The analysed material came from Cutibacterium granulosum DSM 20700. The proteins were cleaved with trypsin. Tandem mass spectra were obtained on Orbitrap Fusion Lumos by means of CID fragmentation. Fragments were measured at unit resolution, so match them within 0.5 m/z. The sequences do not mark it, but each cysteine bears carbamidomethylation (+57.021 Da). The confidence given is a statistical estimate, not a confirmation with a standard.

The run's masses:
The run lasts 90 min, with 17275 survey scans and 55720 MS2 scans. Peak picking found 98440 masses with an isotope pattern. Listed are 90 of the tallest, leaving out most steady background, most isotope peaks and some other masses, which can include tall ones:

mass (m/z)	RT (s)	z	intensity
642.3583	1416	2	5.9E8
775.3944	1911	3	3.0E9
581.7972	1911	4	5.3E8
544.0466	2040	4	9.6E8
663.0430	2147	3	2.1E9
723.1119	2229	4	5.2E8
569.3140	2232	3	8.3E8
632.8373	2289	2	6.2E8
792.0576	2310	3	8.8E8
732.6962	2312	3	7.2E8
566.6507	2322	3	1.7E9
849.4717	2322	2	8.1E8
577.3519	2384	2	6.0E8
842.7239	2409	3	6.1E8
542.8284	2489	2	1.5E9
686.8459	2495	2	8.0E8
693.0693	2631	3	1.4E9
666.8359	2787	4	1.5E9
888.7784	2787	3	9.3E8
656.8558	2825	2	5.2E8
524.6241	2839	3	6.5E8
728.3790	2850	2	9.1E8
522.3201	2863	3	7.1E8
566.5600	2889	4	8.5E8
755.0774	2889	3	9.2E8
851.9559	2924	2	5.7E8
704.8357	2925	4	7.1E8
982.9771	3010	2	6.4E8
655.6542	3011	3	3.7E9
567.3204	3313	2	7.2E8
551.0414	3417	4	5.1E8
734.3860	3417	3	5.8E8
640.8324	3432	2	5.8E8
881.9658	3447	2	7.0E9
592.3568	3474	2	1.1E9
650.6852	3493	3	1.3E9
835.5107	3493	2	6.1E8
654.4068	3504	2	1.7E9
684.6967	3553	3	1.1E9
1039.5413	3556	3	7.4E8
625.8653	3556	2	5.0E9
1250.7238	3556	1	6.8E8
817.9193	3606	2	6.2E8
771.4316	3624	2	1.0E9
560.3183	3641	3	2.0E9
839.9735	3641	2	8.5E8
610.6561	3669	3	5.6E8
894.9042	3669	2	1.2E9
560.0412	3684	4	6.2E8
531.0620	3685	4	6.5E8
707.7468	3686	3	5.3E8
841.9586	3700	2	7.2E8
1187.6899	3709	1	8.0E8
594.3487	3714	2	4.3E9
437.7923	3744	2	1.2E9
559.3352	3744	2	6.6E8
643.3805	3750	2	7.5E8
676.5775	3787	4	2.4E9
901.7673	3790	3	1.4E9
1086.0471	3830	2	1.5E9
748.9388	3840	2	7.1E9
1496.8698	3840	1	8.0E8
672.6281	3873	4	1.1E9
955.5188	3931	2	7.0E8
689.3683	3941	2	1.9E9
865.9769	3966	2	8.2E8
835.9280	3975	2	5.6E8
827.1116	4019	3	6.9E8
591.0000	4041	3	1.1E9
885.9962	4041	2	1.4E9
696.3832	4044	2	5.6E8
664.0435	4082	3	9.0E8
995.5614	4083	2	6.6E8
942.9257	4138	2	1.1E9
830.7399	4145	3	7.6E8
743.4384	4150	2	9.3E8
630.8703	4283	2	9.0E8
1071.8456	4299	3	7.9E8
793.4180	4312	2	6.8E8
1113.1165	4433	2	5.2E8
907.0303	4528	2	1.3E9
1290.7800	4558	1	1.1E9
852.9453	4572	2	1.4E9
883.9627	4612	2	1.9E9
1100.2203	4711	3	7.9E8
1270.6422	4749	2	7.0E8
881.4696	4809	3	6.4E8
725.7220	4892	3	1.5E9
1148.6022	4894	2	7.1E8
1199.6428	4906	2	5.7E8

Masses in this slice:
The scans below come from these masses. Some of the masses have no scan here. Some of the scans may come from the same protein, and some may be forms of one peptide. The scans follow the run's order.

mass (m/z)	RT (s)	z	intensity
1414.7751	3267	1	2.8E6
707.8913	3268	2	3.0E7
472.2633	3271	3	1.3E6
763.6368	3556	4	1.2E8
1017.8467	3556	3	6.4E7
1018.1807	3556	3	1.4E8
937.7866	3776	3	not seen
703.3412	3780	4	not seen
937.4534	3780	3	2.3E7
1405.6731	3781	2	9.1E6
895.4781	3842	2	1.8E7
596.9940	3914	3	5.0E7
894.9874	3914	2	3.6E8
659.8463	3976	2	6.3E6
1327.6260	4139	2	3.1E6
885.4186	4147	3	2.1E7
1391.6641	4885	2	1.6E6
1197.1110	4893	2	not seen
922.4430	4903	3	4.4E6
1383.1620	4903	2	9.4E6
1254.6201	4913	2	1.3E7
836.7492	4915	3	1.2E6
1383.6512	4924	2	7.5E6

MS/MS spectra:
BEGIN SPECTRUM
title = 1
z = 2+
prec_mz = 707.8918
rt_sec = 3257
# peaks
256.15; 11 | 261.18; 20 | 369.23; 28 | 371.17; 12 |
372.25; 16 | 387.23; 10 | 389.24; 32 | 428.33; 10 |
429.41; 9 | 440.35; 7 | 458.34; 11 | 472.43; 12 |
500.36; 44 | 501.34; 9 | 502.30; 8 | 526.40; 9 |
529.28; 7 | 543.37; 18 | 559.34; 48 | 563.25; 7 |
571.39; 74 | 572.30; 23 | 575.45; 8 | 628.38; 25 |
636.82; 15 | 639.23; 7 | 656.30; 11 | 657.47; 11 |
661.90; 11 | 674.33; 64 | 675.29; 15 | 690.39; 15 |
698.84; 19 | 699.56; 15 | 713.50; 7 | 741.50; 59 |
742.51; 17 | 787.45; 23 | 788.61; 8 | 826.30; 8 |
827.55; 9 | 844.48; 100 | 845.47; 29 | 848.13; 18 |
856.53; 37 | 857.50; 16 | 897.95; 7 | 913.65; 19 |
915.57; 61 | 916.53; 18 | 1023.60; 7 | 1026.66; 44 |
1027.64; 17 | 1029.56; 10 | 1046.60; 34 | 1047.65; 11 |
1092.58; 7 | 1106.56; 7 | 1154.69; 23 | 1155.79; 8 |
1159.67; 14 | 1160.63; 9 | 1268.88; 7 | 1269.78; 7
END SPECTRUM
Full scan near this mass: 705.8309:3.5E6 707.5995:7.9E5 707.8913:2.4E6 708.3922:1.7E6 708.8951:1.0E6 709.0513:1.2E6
Assigned peaks:
y2 261.18
y3 389.24
y5 559.34
y6 674.33
y7 787.45
y8 844.48
y9 915.57
y9++ 458.34
y10 1046.60
y11 1159.67
y12++ 636.82
b3 256.15
b4 369.23
b5 500.36
b6 571.39
b7 628.38
b8 741.50
b9 856.53
b10 913.65
b11 1026.66
b12 1154.69
b13 1268.88
y3-H2O 371.17
y3-NH3 372.25
y10-NH3 1029.56
a5 472.43
a6 543.37
a8 713.50
parent-H2O++ 698.84
b5 isotope 501.34
b6 isotope 572.30
y6 isotope 675.29
b8 isotope 742.51
y7 isotope 788.61
y8 isotope 845.47
b9 isotope 857.50
y9 isotope 916.53
b11 isotope 1027.64
y10 isotope 1047.65
b12 isotope 1155.79
y11 isotope 1160.63
b13 isotope 1269.78
Hits:
* AAILMAGIDGIQNK (very high)
Source protein: Glutamine synthetase (H641_07422, U1F9V5)

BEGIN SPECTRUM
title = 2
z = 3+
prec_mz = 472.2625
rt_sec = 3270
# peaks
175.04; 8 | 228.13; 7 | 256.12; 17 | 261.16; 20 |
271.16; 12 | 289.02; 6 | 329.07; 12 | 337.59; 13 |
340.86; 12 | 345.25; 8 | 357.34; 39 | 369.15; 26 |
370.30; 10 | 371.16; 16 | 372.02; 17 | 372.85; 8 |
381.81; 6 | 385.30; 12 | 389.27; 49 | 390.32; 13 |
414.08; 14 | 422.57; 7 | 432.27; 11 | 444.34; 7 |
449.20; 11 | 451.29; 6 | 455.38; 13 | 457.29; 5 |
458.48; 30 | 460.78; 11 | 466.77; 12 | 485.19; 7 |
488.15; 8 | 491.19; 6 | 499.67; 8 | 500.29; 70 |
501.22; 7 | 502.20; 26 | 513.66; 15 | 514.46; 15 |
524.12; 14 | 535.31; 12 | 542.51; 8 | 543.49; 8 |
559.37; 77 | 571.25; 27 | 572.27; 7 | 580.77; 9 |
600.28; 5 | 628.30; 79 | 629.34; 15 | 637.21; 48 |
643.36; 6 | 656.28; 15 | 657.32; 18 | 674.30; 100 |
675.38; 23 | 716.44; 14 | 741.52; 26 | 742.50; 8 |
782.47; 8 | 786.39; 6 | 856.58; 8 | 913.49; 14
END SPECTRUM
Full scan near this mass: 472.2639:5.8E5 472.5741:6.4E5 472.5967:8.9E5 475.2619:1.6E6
The same neutral mass as scan 1, at another charge and at about the same time. Shared peaks include that scan's b9, b10, y2, y3, y5, y6, y9++ and y12++.
Assigned peaks:
y2 261.16
y3 389.27
y4 502.20
y5 559.37
y6 674.30
y8++ 422.57
y9++ 458.48
y11++ 580.77
y12++ 637.21
b3 256.12
b4 369.15
b5 500.29
b7 628.30
b8 741.52
b9 856.58
b10 913.49
b10++ 457.29
y4-NH3 485.19
y6-H2O 656.28
y6-NH3 657.32
y7-H2O++ 385.30
a3 228.13
b8++ or y3-H2O 371.16
b6 or y11-H2O++ 571.25
y3 isotope 390.32
b5 isotope 501.22
b7 isotope 629.34
y6 isotope 675.38
b8 isotope 742.50
Hits:
* AAILMAGIDGIQNK (very high)
Source protein: Glutamine synthetase (H641_07422, U1F9V5)

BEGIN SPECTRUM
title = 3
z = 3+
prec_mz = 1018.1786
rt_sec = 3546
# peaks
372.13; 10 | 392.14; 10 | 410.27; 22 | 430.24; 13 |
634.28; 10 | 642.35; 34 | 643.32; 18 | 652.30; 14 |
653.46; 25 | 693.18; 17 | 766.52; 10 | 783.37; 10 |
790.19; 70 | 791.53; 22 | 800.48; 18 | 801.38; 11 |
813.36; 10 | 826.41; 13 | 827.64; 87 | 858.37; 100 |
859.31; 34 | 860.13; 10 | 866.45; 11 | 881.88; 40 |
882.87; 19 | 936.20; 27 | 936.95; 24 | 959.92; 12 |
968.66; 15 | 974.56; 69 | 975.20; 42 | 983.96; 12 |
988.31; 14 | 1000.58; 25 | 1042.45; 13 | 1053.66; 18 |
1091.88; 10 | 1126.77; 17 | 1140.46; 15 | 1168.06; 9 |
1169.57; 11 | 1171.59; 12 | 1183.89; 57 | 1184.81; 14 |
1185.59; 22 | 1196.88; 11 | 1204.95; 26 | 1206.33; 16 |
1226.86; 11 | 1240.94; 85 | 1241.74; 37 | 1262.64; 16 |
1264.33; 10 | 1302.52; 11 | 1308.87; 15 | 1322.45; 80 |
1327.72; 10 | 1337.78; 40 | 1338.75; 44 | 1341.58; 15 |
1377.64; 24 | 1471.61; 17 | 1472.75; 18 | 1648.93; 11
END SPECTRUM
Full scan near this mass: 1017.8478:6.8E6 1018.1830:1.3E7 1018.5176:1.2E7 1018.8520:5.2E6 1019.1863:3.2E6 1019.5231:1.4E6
Assigned peaks:
y3 410.27
y10 1337.78
y19++ 1206.33
b5 642.35
b7 826.41
b10 1196.88
b13++ 790.19
b14++ 858.37
b18++ 1126.77
b19++ 1183.89
b20++ 1240.94
b20+++ 827.64
b21++ 1322.45
b21+++ 881.88
y6-H2O 783.37
b11-NH3 1308.87
b5 isotope 643.32
Hits:
* IKREDLAELQQ(+0.98)RPHPYEFDLYYDI (very low)
* IKREDLAELQ(+0.98)QRPHPYEFDLYYDI (very low)
* IKREDLAELQQR(+0.98)PHPYEFDLYYDI (very low)
Too few site-determining ions to place the modification firmly.
Source protein: Glutamine synthetase (H641_07422, U1F9V5), if the peptide is right

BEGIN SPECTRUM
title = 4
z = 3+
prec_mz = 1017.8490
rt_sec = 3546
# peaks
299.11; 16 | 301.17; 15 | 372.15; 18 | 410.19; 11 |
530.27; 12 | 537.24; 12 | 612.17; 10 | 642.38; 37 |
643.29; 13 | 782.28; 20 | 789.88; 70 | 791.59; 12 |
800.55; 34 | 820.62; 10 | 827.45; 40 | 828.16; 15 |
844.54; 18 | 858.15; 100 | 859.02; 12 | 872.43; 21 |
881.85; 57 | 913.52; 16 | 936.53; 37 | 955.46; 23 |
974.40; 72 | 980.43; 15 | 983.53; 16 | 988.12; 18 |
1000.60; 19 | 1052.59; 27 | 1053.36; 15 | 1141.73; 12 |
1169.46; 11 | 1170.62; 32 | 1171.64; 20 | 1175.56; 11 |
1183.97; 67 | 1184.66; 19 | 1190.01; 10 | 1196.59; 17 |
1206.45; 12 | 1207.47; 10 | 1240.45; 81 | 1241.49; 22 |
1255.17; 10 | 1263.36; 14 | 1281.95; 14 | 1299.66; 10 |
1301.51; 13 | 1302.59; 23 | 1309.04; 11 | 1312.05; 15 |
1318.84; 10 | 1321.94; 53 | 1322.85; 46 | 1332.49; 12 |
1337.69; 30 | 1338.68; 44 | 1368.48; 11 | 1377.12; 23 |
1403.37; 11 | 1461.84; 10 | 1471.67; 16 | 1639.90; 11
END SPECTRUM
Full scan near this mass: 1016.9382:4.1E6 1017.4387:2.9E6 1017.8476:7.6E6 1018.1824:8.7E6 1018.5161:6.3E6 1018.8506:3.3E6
Assigned peaks:
y3 410.19
y9 1240.45
y10 1337.69
y20++ 1263.36
y23+++ 980.43
b5 642.38
b8 955.46
b10 1196.59
b13++ 789.88
b14++ 858.15
b16++ 988.12
b17++ 1052.59
b19++ 1183.97
b20+++ 827.45
b21++ 1321.94
b21+++ 881.85
b22++ 1403.37
b23+++ 974.40
y15-H2O++ 983.53
y21-H2O++ 1318.84
b5 isotope 643.29
y9 isotope 1241.49
Hits:
* IKREDLAELQQRPHPYEFDLYYDI (very high)
Source protein: Glutamine synthetase (H641_07422, U1F9V5)

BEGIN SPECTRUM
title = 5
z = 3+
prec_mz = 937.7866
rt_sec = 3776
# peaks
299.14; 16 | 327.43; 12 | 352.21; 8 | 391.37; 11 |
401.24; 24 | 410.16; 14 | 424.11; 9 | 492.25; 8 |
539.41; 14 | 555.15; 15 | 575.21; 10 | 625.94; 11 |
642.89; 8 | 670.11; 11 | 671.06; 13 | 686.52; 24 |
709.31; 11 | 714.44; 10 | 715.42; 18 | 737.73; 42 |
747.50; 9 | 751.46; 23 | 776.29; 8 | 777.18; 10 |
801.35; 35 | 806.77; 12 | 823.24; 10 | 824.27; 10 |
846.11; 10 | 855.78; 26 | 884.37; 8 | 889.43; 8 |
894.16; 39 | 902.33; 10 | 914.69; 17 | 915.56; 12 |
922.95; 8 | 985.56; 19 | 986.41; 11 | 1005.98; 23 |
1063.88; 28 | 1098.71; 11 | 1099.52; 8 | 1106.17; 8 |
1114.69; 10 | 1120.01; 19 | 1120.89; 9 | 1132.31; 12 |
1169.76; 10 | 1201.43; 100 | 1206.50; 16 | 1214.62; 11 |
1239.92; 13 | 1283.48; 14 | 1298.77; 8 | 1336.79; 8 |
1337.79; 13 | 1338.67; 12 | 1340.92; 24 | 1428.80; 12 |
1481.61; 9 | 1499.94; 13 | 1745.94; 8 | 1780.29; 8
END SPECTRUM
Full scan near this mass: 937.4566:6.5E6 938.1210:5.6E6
Assigned peaks:
y3 410.16
y5 686.52
y6 801.35
y19++ 1206.50
b3 401.24
b6 714.44
b12+++ 492.25
b16++ 1005.98
b17++ 1063.88
b18++ 1120.01
b18+++ 747.50
b19++ 1201.43
b20++ 1283.48
b21++ 1340.92
b21+++ 894.16
y11++ or b12++ 737.73
b11 or y10 1337.79
Hits:
* REDLAELQQR(+0.98)PHPYEFDLYYDI (very low)
* REDLAELQQ(+0.98)RPHPYEFDLYYDI (very low)
* REDLAELQ(+0.98)QRPHPYEFDLYYDI (very low)
Too few site-determining ions to place the modification firmly.
Source protein: Glutamine synthetase (H641_07422, U1F9V5), if the peptide is right

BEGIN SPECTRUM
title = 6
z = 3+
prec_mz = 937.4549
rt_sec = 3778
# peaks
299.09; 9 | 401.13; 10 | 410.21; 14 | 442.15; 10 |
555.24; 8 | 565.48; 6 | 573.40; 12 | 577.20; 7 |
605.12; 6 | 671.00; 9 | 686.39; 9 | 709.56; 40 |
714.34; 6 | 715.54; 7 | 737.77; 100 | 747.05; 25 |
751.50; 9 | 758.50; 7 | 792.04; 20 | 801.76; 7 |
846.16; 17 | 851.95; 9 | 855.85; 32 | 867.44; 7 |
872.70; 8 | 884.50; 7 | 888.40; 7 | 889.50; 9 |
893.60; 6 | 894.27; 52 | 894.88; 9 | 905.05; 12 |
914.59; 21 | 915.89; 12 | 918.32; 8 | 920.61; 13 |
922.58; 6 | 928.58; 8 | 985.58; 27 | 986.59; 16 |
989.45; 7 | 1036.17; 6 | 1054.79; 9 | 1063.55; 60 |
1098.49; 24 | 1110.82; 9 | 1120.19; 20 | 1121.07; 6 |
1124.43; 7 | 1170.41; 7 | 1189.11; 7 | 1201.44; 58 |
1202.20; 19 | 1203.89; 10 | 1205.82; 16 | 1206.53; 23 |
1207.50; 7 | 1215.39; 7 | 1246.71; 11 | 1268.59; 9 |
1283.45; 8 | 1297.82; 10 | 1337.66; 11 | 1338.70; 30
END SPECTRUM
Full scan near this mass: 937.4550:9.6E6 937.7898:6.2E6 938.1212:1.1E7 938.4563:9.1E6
Relative to scan 4, the neutral mass is about 241.18 Da lighter. The peaks in common include scan 4's y3 and y10. Moved by the same mass, divided by the ion's charge: that scan's b5 to 401.13 (b3 here), b8 to 714.34 (b6 here), b16++ to 867.44 (b14++ here), b20+++ to 747.05 (b18+++ here), b21++ to 1201.44 (b19++ here).
Assigned peaks:
y3 410.21
y4 573.40
y5 686.39
y10 1337.66
y14++ 928.58
y19++ 1205.82
b3 401.13
b6 714.34
b14++ 867.44
b16+++ 671.00
b18+++ 747.05
b19++ 1201.44
b20+++ 855.85
y4-H2O 555.24
b18-H2O++ 1110.82
b12++ or y11++ 737.77
Hits:
* REDLAELQQRPHPYEFDLYYDI (high)
Source protein: Glutamine synthetase (H641_07422, U1F9V5)

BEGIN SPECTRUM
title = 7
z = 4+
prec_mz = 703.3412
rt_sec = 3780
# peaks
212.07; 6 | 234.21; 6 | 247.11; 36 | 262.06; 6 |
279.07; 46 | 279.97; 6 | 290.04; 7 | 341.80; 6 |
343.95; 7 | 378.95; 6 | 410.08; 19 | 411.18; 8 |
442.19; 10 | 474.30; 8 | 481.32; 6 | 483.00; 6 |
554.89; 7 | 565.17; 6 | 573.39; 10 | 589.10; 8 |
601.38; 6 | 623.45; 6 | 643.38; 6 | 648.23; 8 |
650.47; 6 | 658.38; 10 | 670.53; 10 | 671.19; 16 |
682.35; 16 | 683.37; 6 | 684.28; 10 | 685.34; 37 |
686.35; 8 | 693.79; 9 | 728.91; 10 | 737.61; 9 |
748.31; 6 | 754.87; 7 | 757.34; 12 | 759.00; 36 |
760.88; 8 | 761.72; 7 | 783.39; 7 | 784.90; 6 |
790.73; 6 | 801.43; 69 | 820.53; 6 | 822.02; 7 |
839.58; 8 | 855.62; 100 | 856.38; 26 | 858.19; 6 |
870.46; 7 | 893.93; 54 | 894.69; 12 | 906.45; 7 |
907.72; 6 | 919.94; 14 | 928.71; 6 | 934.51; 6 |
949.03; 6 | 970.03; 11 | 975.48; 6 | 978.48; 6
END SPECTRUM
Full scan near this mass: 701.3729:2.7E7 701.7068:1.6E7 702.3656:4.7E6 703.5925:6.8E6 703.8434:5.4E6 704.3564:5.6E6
The same neutral mass as scan 6, at another charge and at about the same time. The peaks in common include scan 6's y3, y4 and y14++.
Assigned peaks:
y2 247.11
y3 410.08
y4 573.39
y6 801.43
y14++ 928.71
b12++ 737.61
b21+++ 893.93
y6-H2O 783.39
b20+++ or y13-H2O++ 855.62
Hits:
* REDLAELQQRPHPYEFDLYYDI (high)
Source protein: Glutamine synthetase (H641_07422, U1F9V5)

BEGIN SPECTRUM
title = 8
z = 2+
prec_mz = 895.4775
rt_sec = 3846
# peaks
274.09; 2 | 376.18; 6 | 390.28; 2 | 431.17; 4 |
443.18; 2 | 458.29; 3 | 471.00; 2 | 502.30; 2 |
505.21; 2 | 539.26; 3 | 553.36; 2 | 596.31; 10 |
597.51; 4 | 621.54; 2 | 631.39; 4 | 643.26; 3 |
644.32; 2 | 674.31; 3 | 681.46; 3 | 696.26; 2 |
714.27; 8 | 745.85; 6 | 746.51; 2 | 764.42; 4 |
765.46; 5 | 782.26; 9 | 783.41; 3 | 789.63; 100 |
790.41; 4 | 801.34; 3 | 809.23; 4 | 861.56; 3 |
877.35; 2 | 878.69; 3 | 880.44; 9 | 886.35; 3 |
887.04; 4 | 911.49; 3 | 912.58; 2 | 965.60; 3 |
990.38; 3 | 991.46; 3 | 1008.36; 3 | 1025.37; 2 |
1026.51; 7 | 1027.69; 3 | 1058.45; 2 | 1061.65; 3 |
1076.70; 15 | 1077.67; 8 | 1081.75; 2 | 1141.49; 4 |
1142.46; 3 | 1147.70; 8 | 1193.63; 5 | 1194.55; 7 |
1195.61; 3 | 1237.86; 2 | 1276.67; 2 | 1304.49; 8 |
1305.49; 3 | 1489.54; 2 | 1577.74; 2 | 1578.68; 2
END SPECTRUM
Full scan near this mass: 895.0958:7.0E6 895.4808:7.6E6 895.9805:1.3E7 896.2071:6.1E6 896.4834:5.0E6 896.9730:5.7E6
Assigned peaks:
y3 390.28
y4 553.36
y6 765.46
y7 880.44
y9 1076.70
y10 1147.70
y14 1577.74
y14++ 789.63
b6 643.26
b7 714.27
b10 1025.37
b12 1237.86
y9-H2O 1058.45
b10-NH3 1008.36
y9 isotope 1077.67
y14 isotope 1578.68
Hits:
* LVPGFEAPVN(+0.98)LVYSQR (high)
Source protein: Glutamine synthetase (H641_07422, U1F9V5)

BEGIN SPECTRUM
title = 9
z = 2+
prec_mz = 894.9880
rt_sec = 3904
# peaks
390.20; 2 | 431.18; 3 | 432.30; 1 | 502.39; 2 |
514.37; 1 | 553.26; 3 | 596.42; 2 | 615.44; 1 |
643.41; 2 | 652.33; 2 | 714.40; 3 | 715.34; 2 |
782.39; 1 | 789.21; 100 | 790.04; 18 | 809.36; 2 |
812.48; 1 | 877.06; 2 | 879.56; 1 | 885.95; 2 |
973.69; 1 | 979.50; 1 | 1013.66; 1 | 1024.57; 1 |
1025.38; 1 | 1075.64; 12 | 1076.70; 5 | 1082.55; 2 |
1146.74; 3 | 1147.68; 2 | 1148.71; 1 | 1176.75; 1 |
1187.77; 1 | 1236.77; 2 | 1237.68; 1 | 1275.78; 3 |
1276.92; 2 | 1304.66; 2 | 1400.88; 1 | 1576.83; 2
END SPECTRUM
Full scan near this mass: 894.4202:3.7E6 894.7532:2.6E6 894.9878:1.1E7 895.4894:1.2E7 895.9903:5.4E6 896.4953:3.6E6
Compared with scan 8, the neutral mass is about 0.98 Da lighter. Recurring here: scan 8's b6, b7, y3, y4 and y14++.
Assigned peaks:
y3 390.20
y4 553.26
y5 652.33
y9 1075.64
y10 1146.74
y11 1275.78
y14++ 789.21
b5 514.37
b6 643.41
b7 714.40
b10 1024.57
b12 1236.77
b7 isotope 715.34
y9 isotope 1076.70
y10 isotope 1147.68
b12 isotope 1237.68
y11 isotope 1276.92
Hits:
* LVPGFEAPVNLVYSQR (very high)
Source protein: Glutamine synthetase (H641_07422, U1F9V5)

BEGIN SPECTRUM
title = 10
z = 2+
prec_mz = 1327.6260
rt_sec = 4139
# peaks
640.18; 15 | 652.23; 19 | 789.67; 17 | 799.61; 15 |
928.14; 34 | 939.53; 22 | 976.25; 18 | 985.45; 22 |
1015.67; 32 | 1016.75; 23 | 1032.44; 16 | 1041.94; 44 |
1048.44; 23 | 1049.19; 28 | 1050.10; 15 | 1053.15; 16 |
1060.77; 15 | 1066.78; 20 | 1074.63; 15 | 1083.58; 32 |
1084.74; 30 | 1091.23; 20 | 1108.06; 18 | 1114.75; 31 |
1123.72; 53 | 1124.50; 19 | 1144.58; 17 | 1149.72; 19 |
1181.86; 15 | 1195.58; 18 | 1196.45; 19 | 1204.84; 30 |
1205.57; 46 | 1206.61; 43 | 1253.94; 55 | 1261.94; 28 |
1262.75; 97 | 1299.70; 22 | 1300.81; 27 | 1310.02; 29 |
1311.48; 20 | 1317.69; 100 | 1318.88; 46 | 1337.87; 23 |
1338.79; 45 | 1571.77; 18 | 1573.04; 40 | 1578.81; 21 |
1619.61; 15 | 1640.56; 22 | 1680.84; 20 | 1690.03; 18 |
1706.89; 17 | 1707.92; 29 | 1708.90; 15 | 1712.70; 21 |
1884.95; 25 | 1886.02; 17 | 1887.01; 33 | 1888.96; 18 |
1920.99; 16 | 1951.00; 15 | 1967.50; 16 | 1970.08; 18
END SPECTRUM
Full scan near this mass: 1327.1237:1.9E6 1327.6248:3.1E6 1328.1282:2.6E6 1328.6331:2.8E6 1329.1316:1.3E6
Assigned peaks:
y12 1571.77
y16++ 1049.19
y19++ 1205.57
b7 799.61
b9 1083.58
b11 1317.69
b14 1706.89
b19++ 1204.84
b11-H2O 1299.70
b16-H2O 1951.00
Hits:
* EDLAELQQRPHPYEFDLYYDI (very high)
Source protein: Glutamine synthetase (H641_07422, U1F9V5)

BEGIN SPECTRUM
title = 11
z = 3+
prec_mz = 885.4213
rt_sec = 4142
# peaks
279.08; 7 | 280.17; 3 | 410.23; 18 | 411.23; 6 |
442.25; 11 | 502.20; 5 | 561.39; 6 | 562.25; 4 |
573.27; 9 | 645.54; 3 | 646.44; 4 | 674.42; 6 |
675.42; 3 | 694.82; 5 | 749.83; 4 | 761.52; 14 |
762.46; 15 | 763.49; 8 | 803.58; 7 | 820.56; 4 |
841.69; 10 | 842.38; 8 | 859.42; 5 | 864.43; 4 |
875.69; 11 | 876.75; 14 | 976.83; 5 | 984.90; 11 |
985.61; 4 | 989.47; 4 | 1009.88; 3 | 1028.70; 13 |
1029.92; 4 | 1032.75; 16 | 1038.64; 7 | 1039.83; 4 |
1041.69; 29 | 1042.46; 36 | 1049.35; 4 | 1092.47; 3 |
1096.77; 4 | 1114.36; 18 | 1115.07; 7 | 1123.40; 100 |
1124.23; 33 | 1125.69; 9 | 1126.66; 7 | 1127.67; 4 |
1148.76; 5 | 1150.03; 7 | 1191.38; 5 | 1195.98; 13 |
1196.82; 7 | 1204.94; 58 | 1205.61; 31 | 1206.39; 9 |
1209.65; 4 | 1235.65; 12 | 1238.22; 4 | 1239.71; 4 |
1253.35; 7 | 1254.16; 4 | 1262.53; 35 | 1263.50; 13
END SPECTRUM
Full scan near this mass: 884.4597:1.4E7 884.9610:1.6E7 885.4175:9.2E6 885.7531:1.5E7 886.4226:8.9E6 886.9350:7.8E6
Relative to scan 6, the neutral mass is about 156.10 Da lighter. Shared peaks include that scan's y3, y4 and y19++. Moved by the same mass, divided by the ion's charge: scan 6's b19++ to 1123.40 (b18++ here).
Assigned peaks:
y3 410.23
y4 573.27
y13++ 864.43
y19++ 1205.61
b16++ 984.90
b17++ 1041.69
b18++ 1123.40
b19++ 1204.94
b20++ 1262.53
b17-H2O++ 1032.75
b19-H2O++ or b19-NH3++ 1195.98
Hits:
* EDLAELQQRPHPYEFDLYYDI (very high)
Source protein: Glutamine synthetase (H641_07422, U1F9V5)

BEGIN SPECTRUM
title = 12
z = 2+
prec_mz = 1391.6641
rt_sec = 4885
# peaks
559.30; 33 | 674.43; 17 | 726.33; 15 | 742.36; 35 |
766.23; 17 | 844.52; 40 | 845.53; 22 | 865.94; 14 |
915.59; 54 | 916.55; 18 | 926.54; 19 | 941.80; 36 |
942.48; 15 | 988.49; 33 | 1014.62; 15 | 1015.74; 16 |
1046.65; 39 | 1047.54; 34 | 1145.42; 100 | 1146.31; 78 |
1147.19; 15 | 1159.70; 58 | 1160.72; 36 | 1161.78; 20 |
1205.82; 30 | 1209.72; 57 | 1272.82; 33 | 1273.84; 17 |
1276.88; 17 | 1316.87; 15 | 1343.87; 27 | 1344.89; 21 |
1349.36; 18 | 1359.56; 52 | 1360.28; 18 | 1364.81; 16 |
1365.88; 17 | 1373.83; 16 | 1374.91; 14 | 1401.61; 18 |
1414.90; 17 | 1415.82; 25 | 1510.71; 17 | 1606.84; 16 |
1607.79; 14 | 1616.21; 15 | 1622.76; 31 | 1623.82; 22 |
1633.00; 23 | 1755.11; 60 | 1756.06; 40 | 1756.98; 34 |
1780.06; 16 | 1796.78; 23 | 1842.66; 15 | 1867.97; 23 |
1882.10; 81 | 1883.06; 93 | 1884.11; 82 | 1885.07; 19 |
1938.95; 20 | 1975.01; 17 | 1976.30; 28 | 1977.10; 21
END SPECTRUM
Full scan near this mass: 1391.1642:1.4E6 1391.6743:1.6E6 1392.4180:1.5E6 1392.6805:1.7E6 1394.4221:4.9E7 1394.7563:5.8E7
Assigned peaks:
y5 559.30
y6 674.43
y8 844.52
y9 915.59
y10 1046.65
y11 1159.70
y12 1272.82
y13 1343.87
y14 1414.90
y16 1633.00
y17 1780.06
b7 742.36
b15 1622.76
y8 isotope 845.53
y9 isotope 916.55
y11 isotope 1160.72
y12 isotope 1273.84
y13 isotope 1344.89
b15 isotope 1623.82
Hits:
* CPDPSANPYM(+15.99)AFAAILMAGIDGIQNK with an M+1 precursor (low)
* CPDPSAN(+0.98)PYM(+15.99)AFAAILMAGIDGIQNK (very low)
A deamidated peptide is hard to tell from a heavier isotope of the unmodified one.
Source protein: Glutamine synthetase (H641_07422, U1F9V5)

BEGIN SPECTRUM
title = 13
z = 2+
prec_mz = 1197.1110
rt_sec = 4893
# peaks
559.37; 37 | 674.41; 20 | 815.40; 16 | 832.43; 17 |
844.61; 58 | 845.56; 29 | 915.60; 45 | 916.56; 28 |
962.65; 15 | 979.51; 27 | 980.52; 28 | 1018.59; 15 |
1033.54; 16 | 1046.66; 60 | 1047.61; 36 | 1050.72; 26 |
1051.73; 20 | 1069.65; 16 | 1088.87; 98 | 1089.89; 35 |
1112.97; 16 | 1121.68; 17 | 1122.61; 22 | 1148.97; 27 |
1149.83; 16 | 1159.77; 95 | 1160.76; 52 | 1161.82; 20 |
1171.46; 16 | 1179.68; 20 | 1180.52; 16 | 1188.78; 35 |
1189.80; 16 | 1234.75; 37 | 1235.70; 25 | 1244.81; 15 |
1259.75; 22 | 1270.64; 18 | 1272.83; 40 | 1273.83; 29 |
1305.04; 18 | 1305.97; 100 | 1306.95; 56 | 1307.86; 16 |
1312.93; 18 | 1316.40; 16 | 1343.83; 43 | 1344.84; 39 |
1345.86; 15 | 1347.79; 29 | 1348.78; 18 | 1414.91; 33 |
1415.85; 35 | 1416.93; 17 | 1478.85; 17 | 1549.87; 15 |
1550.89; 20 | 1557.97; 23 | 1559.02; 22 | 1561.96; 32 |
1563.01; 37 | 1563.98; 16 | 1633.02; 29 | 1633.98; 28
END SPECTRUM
Against scan 1, this peptide measures about 978.44 Da heavier. Shared peaks include that scan's y5, y6, y8, y9, y10 and y11. Moved by the same mass: scan 1's b3 to 1234.75 (b12 here), b4 to 1347.79 (b13 here), b5 to 1478.85 (b14 here), b6 to 1549.87 (b15 here).
Assigned peaks:
y5 559.37
y6 674.41
y8 844.61
y9 915.60
y10 1046.66
y11 1159.77
y12 1272.83
y13 1343.83
y14 1414.91
y15 1561.96
y16 1633.02
y20++ 1069.65
y22++ 1148.97
b8 832.43
b9 979.51
b10 1050.72
b11 1121.68
b12 1234.75
b13 1347.79
b14 1478.85
b15 1549.87
b8-NH3 815.40
b9-NH3 962.65
b10-NH3 1033.54
y8 isotope 845.56
y9 isotope 916.56
y10 isotope 1047.61
b10 isotope 1051.73
y11 isotope 1160.76
b12 isotope 1235.70
y12 isotope 1273.83
y13 isotope 1344.84
b13 isotope 1348.78
y14 isotope 1415.85
y15 isotope 1563.01
y16 isotope 1633.98
Hits:
* PSANPYMAFAAILMAGIDGIQNK (very high)
Source protein: Glutamine synthetase (H641_07422, U1F9V5)

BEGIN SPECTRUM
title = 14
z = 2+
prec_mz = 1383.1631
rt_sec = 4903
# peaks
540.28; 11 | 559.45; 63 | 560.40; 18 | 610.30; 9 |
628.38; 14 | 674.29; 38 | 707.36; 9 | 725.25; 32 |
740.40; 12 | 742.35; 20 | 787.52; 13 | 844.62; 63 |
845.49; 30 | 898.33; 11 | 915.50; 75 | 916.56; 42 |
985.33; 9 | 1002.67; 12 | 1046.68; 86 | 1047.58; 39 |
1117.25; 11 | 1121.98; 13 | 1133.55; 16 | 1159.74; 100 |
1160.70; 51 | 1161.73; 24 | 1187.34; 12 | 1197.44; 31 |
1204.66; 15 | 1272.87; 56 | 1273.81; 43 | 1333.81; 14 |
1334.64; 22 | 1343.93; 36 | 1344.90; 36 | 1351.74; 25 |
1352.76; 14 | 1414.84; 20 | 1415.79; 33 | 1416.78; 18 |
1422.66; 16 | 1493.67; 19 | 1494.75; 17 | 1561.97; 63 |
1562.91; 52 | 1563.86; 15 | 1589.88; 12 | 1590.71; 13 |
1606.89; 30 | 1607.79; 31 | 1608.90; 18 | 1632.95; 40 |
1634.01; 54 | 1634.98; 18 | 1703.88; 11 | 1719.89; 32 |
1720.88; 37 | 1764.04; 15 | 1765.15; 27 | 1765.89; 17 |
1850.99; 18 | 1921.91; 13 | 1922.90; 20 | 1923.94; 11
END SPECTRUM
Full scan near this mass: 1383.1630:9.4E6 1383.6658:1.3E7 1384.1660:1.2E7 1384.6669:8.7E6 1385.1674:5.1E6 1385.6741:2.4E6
Compared with scan 13, this peptide measures about 372.10 Da heavier. Shared peaks include that scan's y9, y10, y11, y12, y13, y14, y15 and y16. Moved by the same mass: that scan's b8 to 1204.66 (b11 here), b9 to 1351.74 (b12 here), b10 to 1422.66 (b13 here), b11 to 1493.67 (b14 here), b12 to 1606.89 (b15 here).
Assigned peaks:
y5 559.45
y6 674.29
y7 787.52
y8 844.62
y9 915.50
y10 1046.68
y11 1159.74
y12 1272.87
y13 1343.93
y14 1414.84
y15 1561.97
y16 1632.95
y17 1764.04
y23++ 1197.44
b6 628.38
b7 742.35
b9 1002.67
b10 1133.55
b11 1204.66
b12 1351.74
b13 1422.66
b14 1493.67
b15 1606.89
b16 1719.89
b17 1850.99
b18 1921.91
b5-NH3 540.28
b6-H2O 610.30
b12-H2O 1333.81
b12-NH3 1334.64
b15-NH3 1589.88
y5 isotope 560.40
y8 isotope 845.49
y9 isotope 916.56
y10 isotope 1047.58
y11 isotope 1160.70
y12 isotope 1273.81
y13 isotope 1344.90
b12 isotope 1352.76
b14 isotope 1494.75
y15 isotope 1562.91
b15-NH3 isotope 1590.71
b15 isotope 1607.79
b16 isotope 1720.88
Hits:
* CPDPSANPYMAFAAILMAGIDGIQNK (very high)
Source protein: Glutamine synthetase (H641_07422, U1F9V5)

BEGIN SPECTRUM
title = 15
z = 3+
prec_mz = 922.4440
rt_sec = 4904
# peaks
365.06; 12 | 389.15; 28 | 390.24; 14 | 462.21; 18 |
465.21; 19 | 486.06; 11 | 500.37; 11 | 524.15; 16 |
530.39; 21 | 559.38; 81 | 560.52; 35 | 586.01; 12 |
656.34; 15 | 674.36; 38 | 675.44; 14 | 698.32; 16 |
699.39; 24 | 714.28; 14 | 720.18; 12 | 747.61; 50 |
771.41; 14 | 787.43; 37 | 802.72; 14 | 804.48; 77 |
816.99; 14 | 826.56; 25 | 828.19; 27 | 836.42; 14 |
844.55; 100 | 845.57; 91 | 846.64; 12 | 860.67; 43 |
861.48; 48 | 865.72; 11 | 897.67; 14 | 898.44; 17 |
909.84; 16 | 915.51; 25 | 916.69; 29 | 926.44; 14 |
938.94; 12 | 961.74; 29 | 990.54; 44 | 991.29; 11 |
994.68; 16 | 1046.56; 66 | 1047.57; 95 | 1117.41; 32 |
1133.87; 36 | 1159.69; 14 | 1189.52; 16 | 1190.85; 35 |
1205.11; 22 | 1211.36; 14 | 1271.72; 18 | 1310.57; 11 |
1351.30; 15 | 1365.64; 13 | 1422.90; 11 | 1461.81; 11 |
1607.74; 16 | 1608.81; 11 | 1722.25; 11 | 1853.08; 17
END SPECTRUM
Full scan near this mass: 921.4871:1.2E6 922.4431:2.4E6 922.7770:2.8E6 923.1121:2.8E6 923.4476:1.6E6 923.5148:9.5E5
Same neutral mass as scan 14, in a different charge state and at about the same time. The peaks in common include that scan's y5, y6, y7, y8, y9, y10 and y11.
Assigned peaks:
y3 389.15
y5 559.38
y6 674.36
y7 787.43
y8 844.55
y9 915.51
y10 1046.56
y11 1159.69
y16++ 816.99
b14++ 747.61
b16++ 860.67
b18++ 961.74
b23++ 1189.52
b25++ 1310.57
y6-H2O 656.34
y8-H2O 826.56
y9-NH3 898.44
a7 714.28
parent-H2O+++ 916.69
y5 isotope 560.52
y6 isotope 675.44
Hits:
* CPDPSANPYMAFAAILMAGIDGIQNK (high)
Source protein: Glutamine synthetase (H641_07422, U1F9V5)

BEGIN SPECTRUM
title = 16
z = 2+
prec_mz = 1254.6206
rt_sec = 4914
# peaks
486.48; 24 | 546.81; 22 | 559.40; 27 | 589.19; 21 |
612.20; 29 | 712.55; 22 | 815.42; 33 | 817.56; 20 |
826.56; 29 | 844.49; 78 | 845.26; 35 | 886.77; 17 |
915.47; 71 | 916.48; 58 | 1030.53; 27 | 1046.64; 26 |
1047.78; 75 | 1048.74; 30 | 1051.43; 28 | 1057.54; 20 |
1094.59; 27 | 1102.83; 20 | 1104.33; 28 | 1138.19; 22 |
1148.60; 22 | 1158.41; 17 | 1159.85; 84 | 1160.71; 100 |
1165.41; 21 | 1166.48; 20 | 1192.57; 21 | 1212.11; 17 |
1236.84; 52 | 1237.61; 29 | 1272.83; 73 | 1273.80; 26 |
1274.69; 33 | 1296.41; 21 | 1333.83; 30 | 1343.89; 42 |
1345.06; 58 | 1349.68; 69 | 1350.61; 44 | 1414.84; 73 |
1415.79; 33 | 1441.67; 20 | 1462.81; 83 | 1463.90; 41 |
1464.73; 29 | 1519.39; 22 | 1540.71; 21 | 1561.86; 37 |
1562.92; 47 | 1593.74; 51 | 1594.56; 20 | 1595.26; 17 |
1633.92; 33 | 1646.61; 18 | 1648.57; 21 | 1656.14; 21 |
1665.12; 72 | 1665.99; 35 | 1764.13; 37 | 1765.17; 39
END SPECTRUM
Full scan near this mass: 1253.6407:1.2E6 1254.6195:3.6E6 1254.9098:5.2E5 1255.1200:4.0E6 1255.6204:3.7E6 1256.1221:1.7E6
Relative to scan 13, the neutral mass is about 115.02 Da heavier. Recurring here: scan 13's y8, y9, y10, y11, y12, y13, y14 and y15. Moved by the same mass: scan 13's b9 to 1094.59 (b10 here), b10 to 1165.41 (b11 here), b11 to 1236.84 (b12 here), b12 to 1349.68 (b13 here), b13 to 1462.81 (b14 here).
Assigned peaks:
y5 559.40
y8 844.49
y9 915.47
y10 1046.64
y11 1159.85
y12 1272.83
y13 1343.89
y14 1414.84
y15 1561.86
y17 1764.13
b10 1094.59
b11 1165.41
b12 1236.84
b13 1349.68
b14 1462.81
b15 1593.74
b16 1665.12
y8-H2O 826.56
b11-NH3 1148.60
y12 isotope 1273.80
b13 isotope 1350.61
y14 isotope 1415.79
b14 isotope 1463.90
b15 isotope 1594.56
b16 isotope 1665.99
y17 isotope 1765.17
Hits:
* DPSANPYMAFAAILMAGIDGIQNK (high)
Source protein: Glutamine synthetase (H641_07422, U1F9V5)

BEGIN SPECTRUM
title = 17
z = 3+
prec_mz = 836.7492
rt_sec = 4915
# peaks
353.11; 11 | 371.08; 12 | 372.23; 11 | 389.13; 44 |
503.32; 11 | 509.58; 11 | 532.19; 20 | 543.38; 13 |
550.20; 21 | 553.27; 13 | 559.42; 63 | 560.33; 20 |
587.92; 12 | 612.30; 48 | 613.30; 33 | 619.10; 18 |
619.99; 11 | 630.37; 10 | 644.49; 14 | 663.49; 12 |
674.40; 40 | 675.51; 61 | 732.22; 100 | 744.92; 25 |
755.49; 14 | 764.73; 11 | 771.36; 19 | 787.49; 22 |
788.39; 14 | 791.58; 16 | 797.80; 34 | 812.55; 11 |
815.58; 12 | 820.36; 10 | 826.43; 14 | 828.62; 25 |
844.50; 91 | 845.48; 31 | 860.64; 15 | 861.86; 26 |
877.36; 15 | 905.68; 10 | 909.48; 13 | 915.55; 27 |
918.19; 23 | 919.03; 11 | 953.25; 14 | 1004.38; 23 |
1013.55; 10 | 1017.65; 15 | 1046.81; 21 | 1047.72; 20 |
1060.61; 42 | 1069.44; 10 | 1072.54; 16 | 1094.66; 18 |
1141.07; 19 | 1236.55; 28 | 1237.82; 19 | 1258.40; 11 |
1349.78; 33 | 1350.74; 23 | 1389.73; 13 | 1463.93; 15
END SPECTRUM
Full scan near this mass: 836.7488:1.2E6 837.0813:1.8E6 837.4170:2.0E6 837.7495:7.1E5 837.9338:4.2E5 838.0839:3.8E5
Same neutral mass as scan 16, at another charge and at about the same time. Shared peaks include that scan's b10, b12, b13, y5, y8 and y9.
Assigned peaks:
y3 389.13
y5 559.42
y6 674.40
y7 787.49
y8 844.50
y9 915.55
b10 1094.66
b12 1236.55
b12++ 619.10
b13 1349.78
b13++ 675.51
b14++ 732.22
b15++ 797.80
b18++ 918.19
b21++ 1060.61
b4-H2O 353.11
y5 isotope 560.33
y7 isotope 788.39
y8 isotope 845.48
b13 isotope 1350.74
Hits:
* DPSANPYMAFAAILMAGIDGIQNK (very high)
Source protein: Glutamine synthetase (H641_07422, U1F9V5)

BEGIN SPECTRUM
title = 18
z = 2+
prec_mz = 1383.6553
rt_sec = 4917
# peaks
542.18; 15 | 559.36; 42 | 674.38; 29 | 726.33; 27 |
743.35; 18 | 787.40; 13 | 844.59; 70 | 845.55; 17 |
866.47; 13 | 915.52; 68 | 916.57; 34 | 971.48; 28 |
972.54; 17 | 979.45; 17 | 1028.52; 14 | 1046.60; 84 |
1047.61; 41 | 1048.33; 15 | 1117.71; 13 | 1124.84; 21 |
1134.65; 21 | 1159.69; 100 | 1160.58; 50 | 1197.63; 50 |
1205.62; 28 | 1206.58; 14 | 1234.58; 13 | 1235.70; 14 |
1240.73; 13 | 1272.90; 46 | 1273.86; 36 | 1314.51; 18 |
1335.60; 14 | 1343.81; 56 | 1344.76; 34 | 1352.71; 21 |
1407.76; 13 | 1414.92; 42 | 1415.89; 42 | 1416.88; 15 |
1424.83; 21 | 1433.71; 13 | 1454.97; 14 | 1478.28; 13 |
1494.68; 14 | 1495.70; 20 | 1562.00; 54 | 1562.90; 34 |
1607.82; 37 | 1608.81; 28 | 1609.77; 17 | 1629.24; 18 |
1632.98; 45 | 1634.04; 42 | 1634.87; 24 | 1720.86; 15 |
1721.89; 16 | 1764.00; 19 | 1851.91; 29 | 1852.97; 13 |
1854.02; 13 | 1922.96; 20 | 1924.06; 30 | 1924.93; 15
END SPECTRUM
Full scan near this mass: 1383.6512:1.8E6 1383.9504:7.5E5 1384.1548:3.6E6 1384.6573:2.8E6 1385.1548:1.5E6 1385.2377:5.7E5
Relative to scan 14, the neutral mass is about 0.98 Da heavier. Recurring here: that scan's y11, y12, y13, y14, y15, y16, y17 and y23++.
Assigned peaks:
y5 559.36
y6 674.38
y7 787.40
y8 844.59
y9 915.52
y10 1046.60
y11 1159.69
y12 1272.90
y13 1343.81
y14 1414.92
y15 1562.00
y16 1632.98
y17 1764.00
y23++ 1197.63
b7 743.35
b10 1134.65
b11 1205.62
b12 1352.71
b14 1494.68
b15 1607.82
b16 1720.86
b17 1851.91
b18 1922.96
y10-H2O 1028.52
b7-NH3 726.33
b12-NH3 1335.60
y8 isotope 845.55
y9 isotope 916.57
y10 isotope 1047.61
y11 isotope 1160.58
b11 isotope 1206.58
y12 isotope 1273.86
y13 isotope 1344.76
y14 isotope 1415.89
y15 isotope 1562.90
b15 isotope 1608.81
y16 isotope 1634.04
b16 isotope 1721.89
b17 isotope 1852.97
Hits:
* CPDPSAN(+0.98)PYMAFAAILMAGIDGIQNK (high)
Source protein: Glutamine synthetase (H641_07422, U1F9V5)

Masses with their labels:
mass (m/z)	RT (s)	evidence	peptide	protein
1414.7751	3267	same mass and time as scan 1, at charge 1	AAILMAGIDGIQNK	Glutamine synthetase (U1F9V5)
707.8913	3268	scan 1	AAILMAGIDGIQNK	Glutamine synthetase (U1F9V5)
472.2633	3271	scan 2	AAILMAGIDGIQNK	Glutamine synthetase (U1F9V5)
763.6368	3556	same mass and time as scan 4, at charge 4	IKREDLAELQQRPHPYEFDLYYDI	Glutamine synthetase (U1F9V5)
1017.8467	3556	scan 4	IKREDLAELQQRPHPYEFDLYYDI	Glutamine synthetase (U1F9V5)
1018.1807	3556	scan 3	IKREDLAELQQ(+0.98)RPHPYEFDLYYDI (only a guess)	Glutamine synthetase (U1F9V5), if the peptide is right
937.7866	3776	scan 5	REDLAELQQR(+0.98)PHPYEFDLYYDI (only a guess)	Glutamine synthetase (U1F9V5), if the peptide is right
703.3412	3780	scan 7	REDLAELQQRPHPYEFDLYYDI	Glutamine synthetase (U1F9V5)
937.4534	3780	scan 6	REDLAELQQRPHPYEFDLYYDI	Glutamine synthetase (U1F9V5)
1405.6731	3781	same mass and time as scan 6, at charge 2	REDLAELQQRPHPYEFDLYYDI	Glutamine synthetase (U1F9V5)
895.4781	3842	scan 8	LVPGFEAPVN(+0.98)LVYSQR	Glutamine synthetase (U1F9V5)
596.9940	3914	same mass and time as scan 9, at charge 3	LVPGFEAPVNLVYSQR	Glutamine synthetase (U1F9V5)
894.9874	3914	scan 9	LVPGFEAPVNLVYSQR	Glutamine synthetase (U1F9V5)
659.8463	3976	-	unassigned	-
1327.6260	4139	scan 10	EDLAELQQRPHPYEFDLYYDI	Glutamine synthetase (U1F9V5)
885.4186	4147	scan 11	EDLAELQQRPHPYEFDLYYDI	Glutamine synthetase (U1F9V5)
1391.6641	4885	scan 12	CPDPSANPYM(+15.99)AFAAILMAGIDGIQNK with an M+1 precursor (uncertain)	Glutamine synthetase (U1F9V5)
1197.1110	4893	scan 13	PSANPYMAFAAILMAGIDGIQNK	Glutamine synthetase (U1F9V5)
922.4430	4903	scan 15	CPDPSANPYMAFAAILMAGIDGIQNK	Glutamine synthetase (U1F9V5)
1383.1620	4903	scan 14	CPDPSANPYMAFAAILMAGIDGIQNK	Glutamine synthetase (U1F9V5)
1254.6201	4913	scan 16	DPSANPYMAFAAILMAGIDGIQNK	Glutamine synthetase (U1F9V5)
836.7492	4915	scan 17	DPSANPYMAFAAILMAGIDGIQNK	Glutamine synthetase (U1F9V5)
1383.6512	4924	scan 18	CPDPSAN(+0.98)PYMAFAAILMAGIDGIQNK	Glutamine synthetase (U1F9V5)

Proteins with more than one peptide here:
- Scans 1, 2, 4, 6, 7, 8, 9, 10, 11, 12, 13, 14, 15, 16, 17 and 18: 8 peptides of Glutamine synthetase (H641_07422, U1F9V5). These scans cover residues 326-341, 365-390 and 450-473 of its 473 residues. Scans 3 and 5 may belong here too.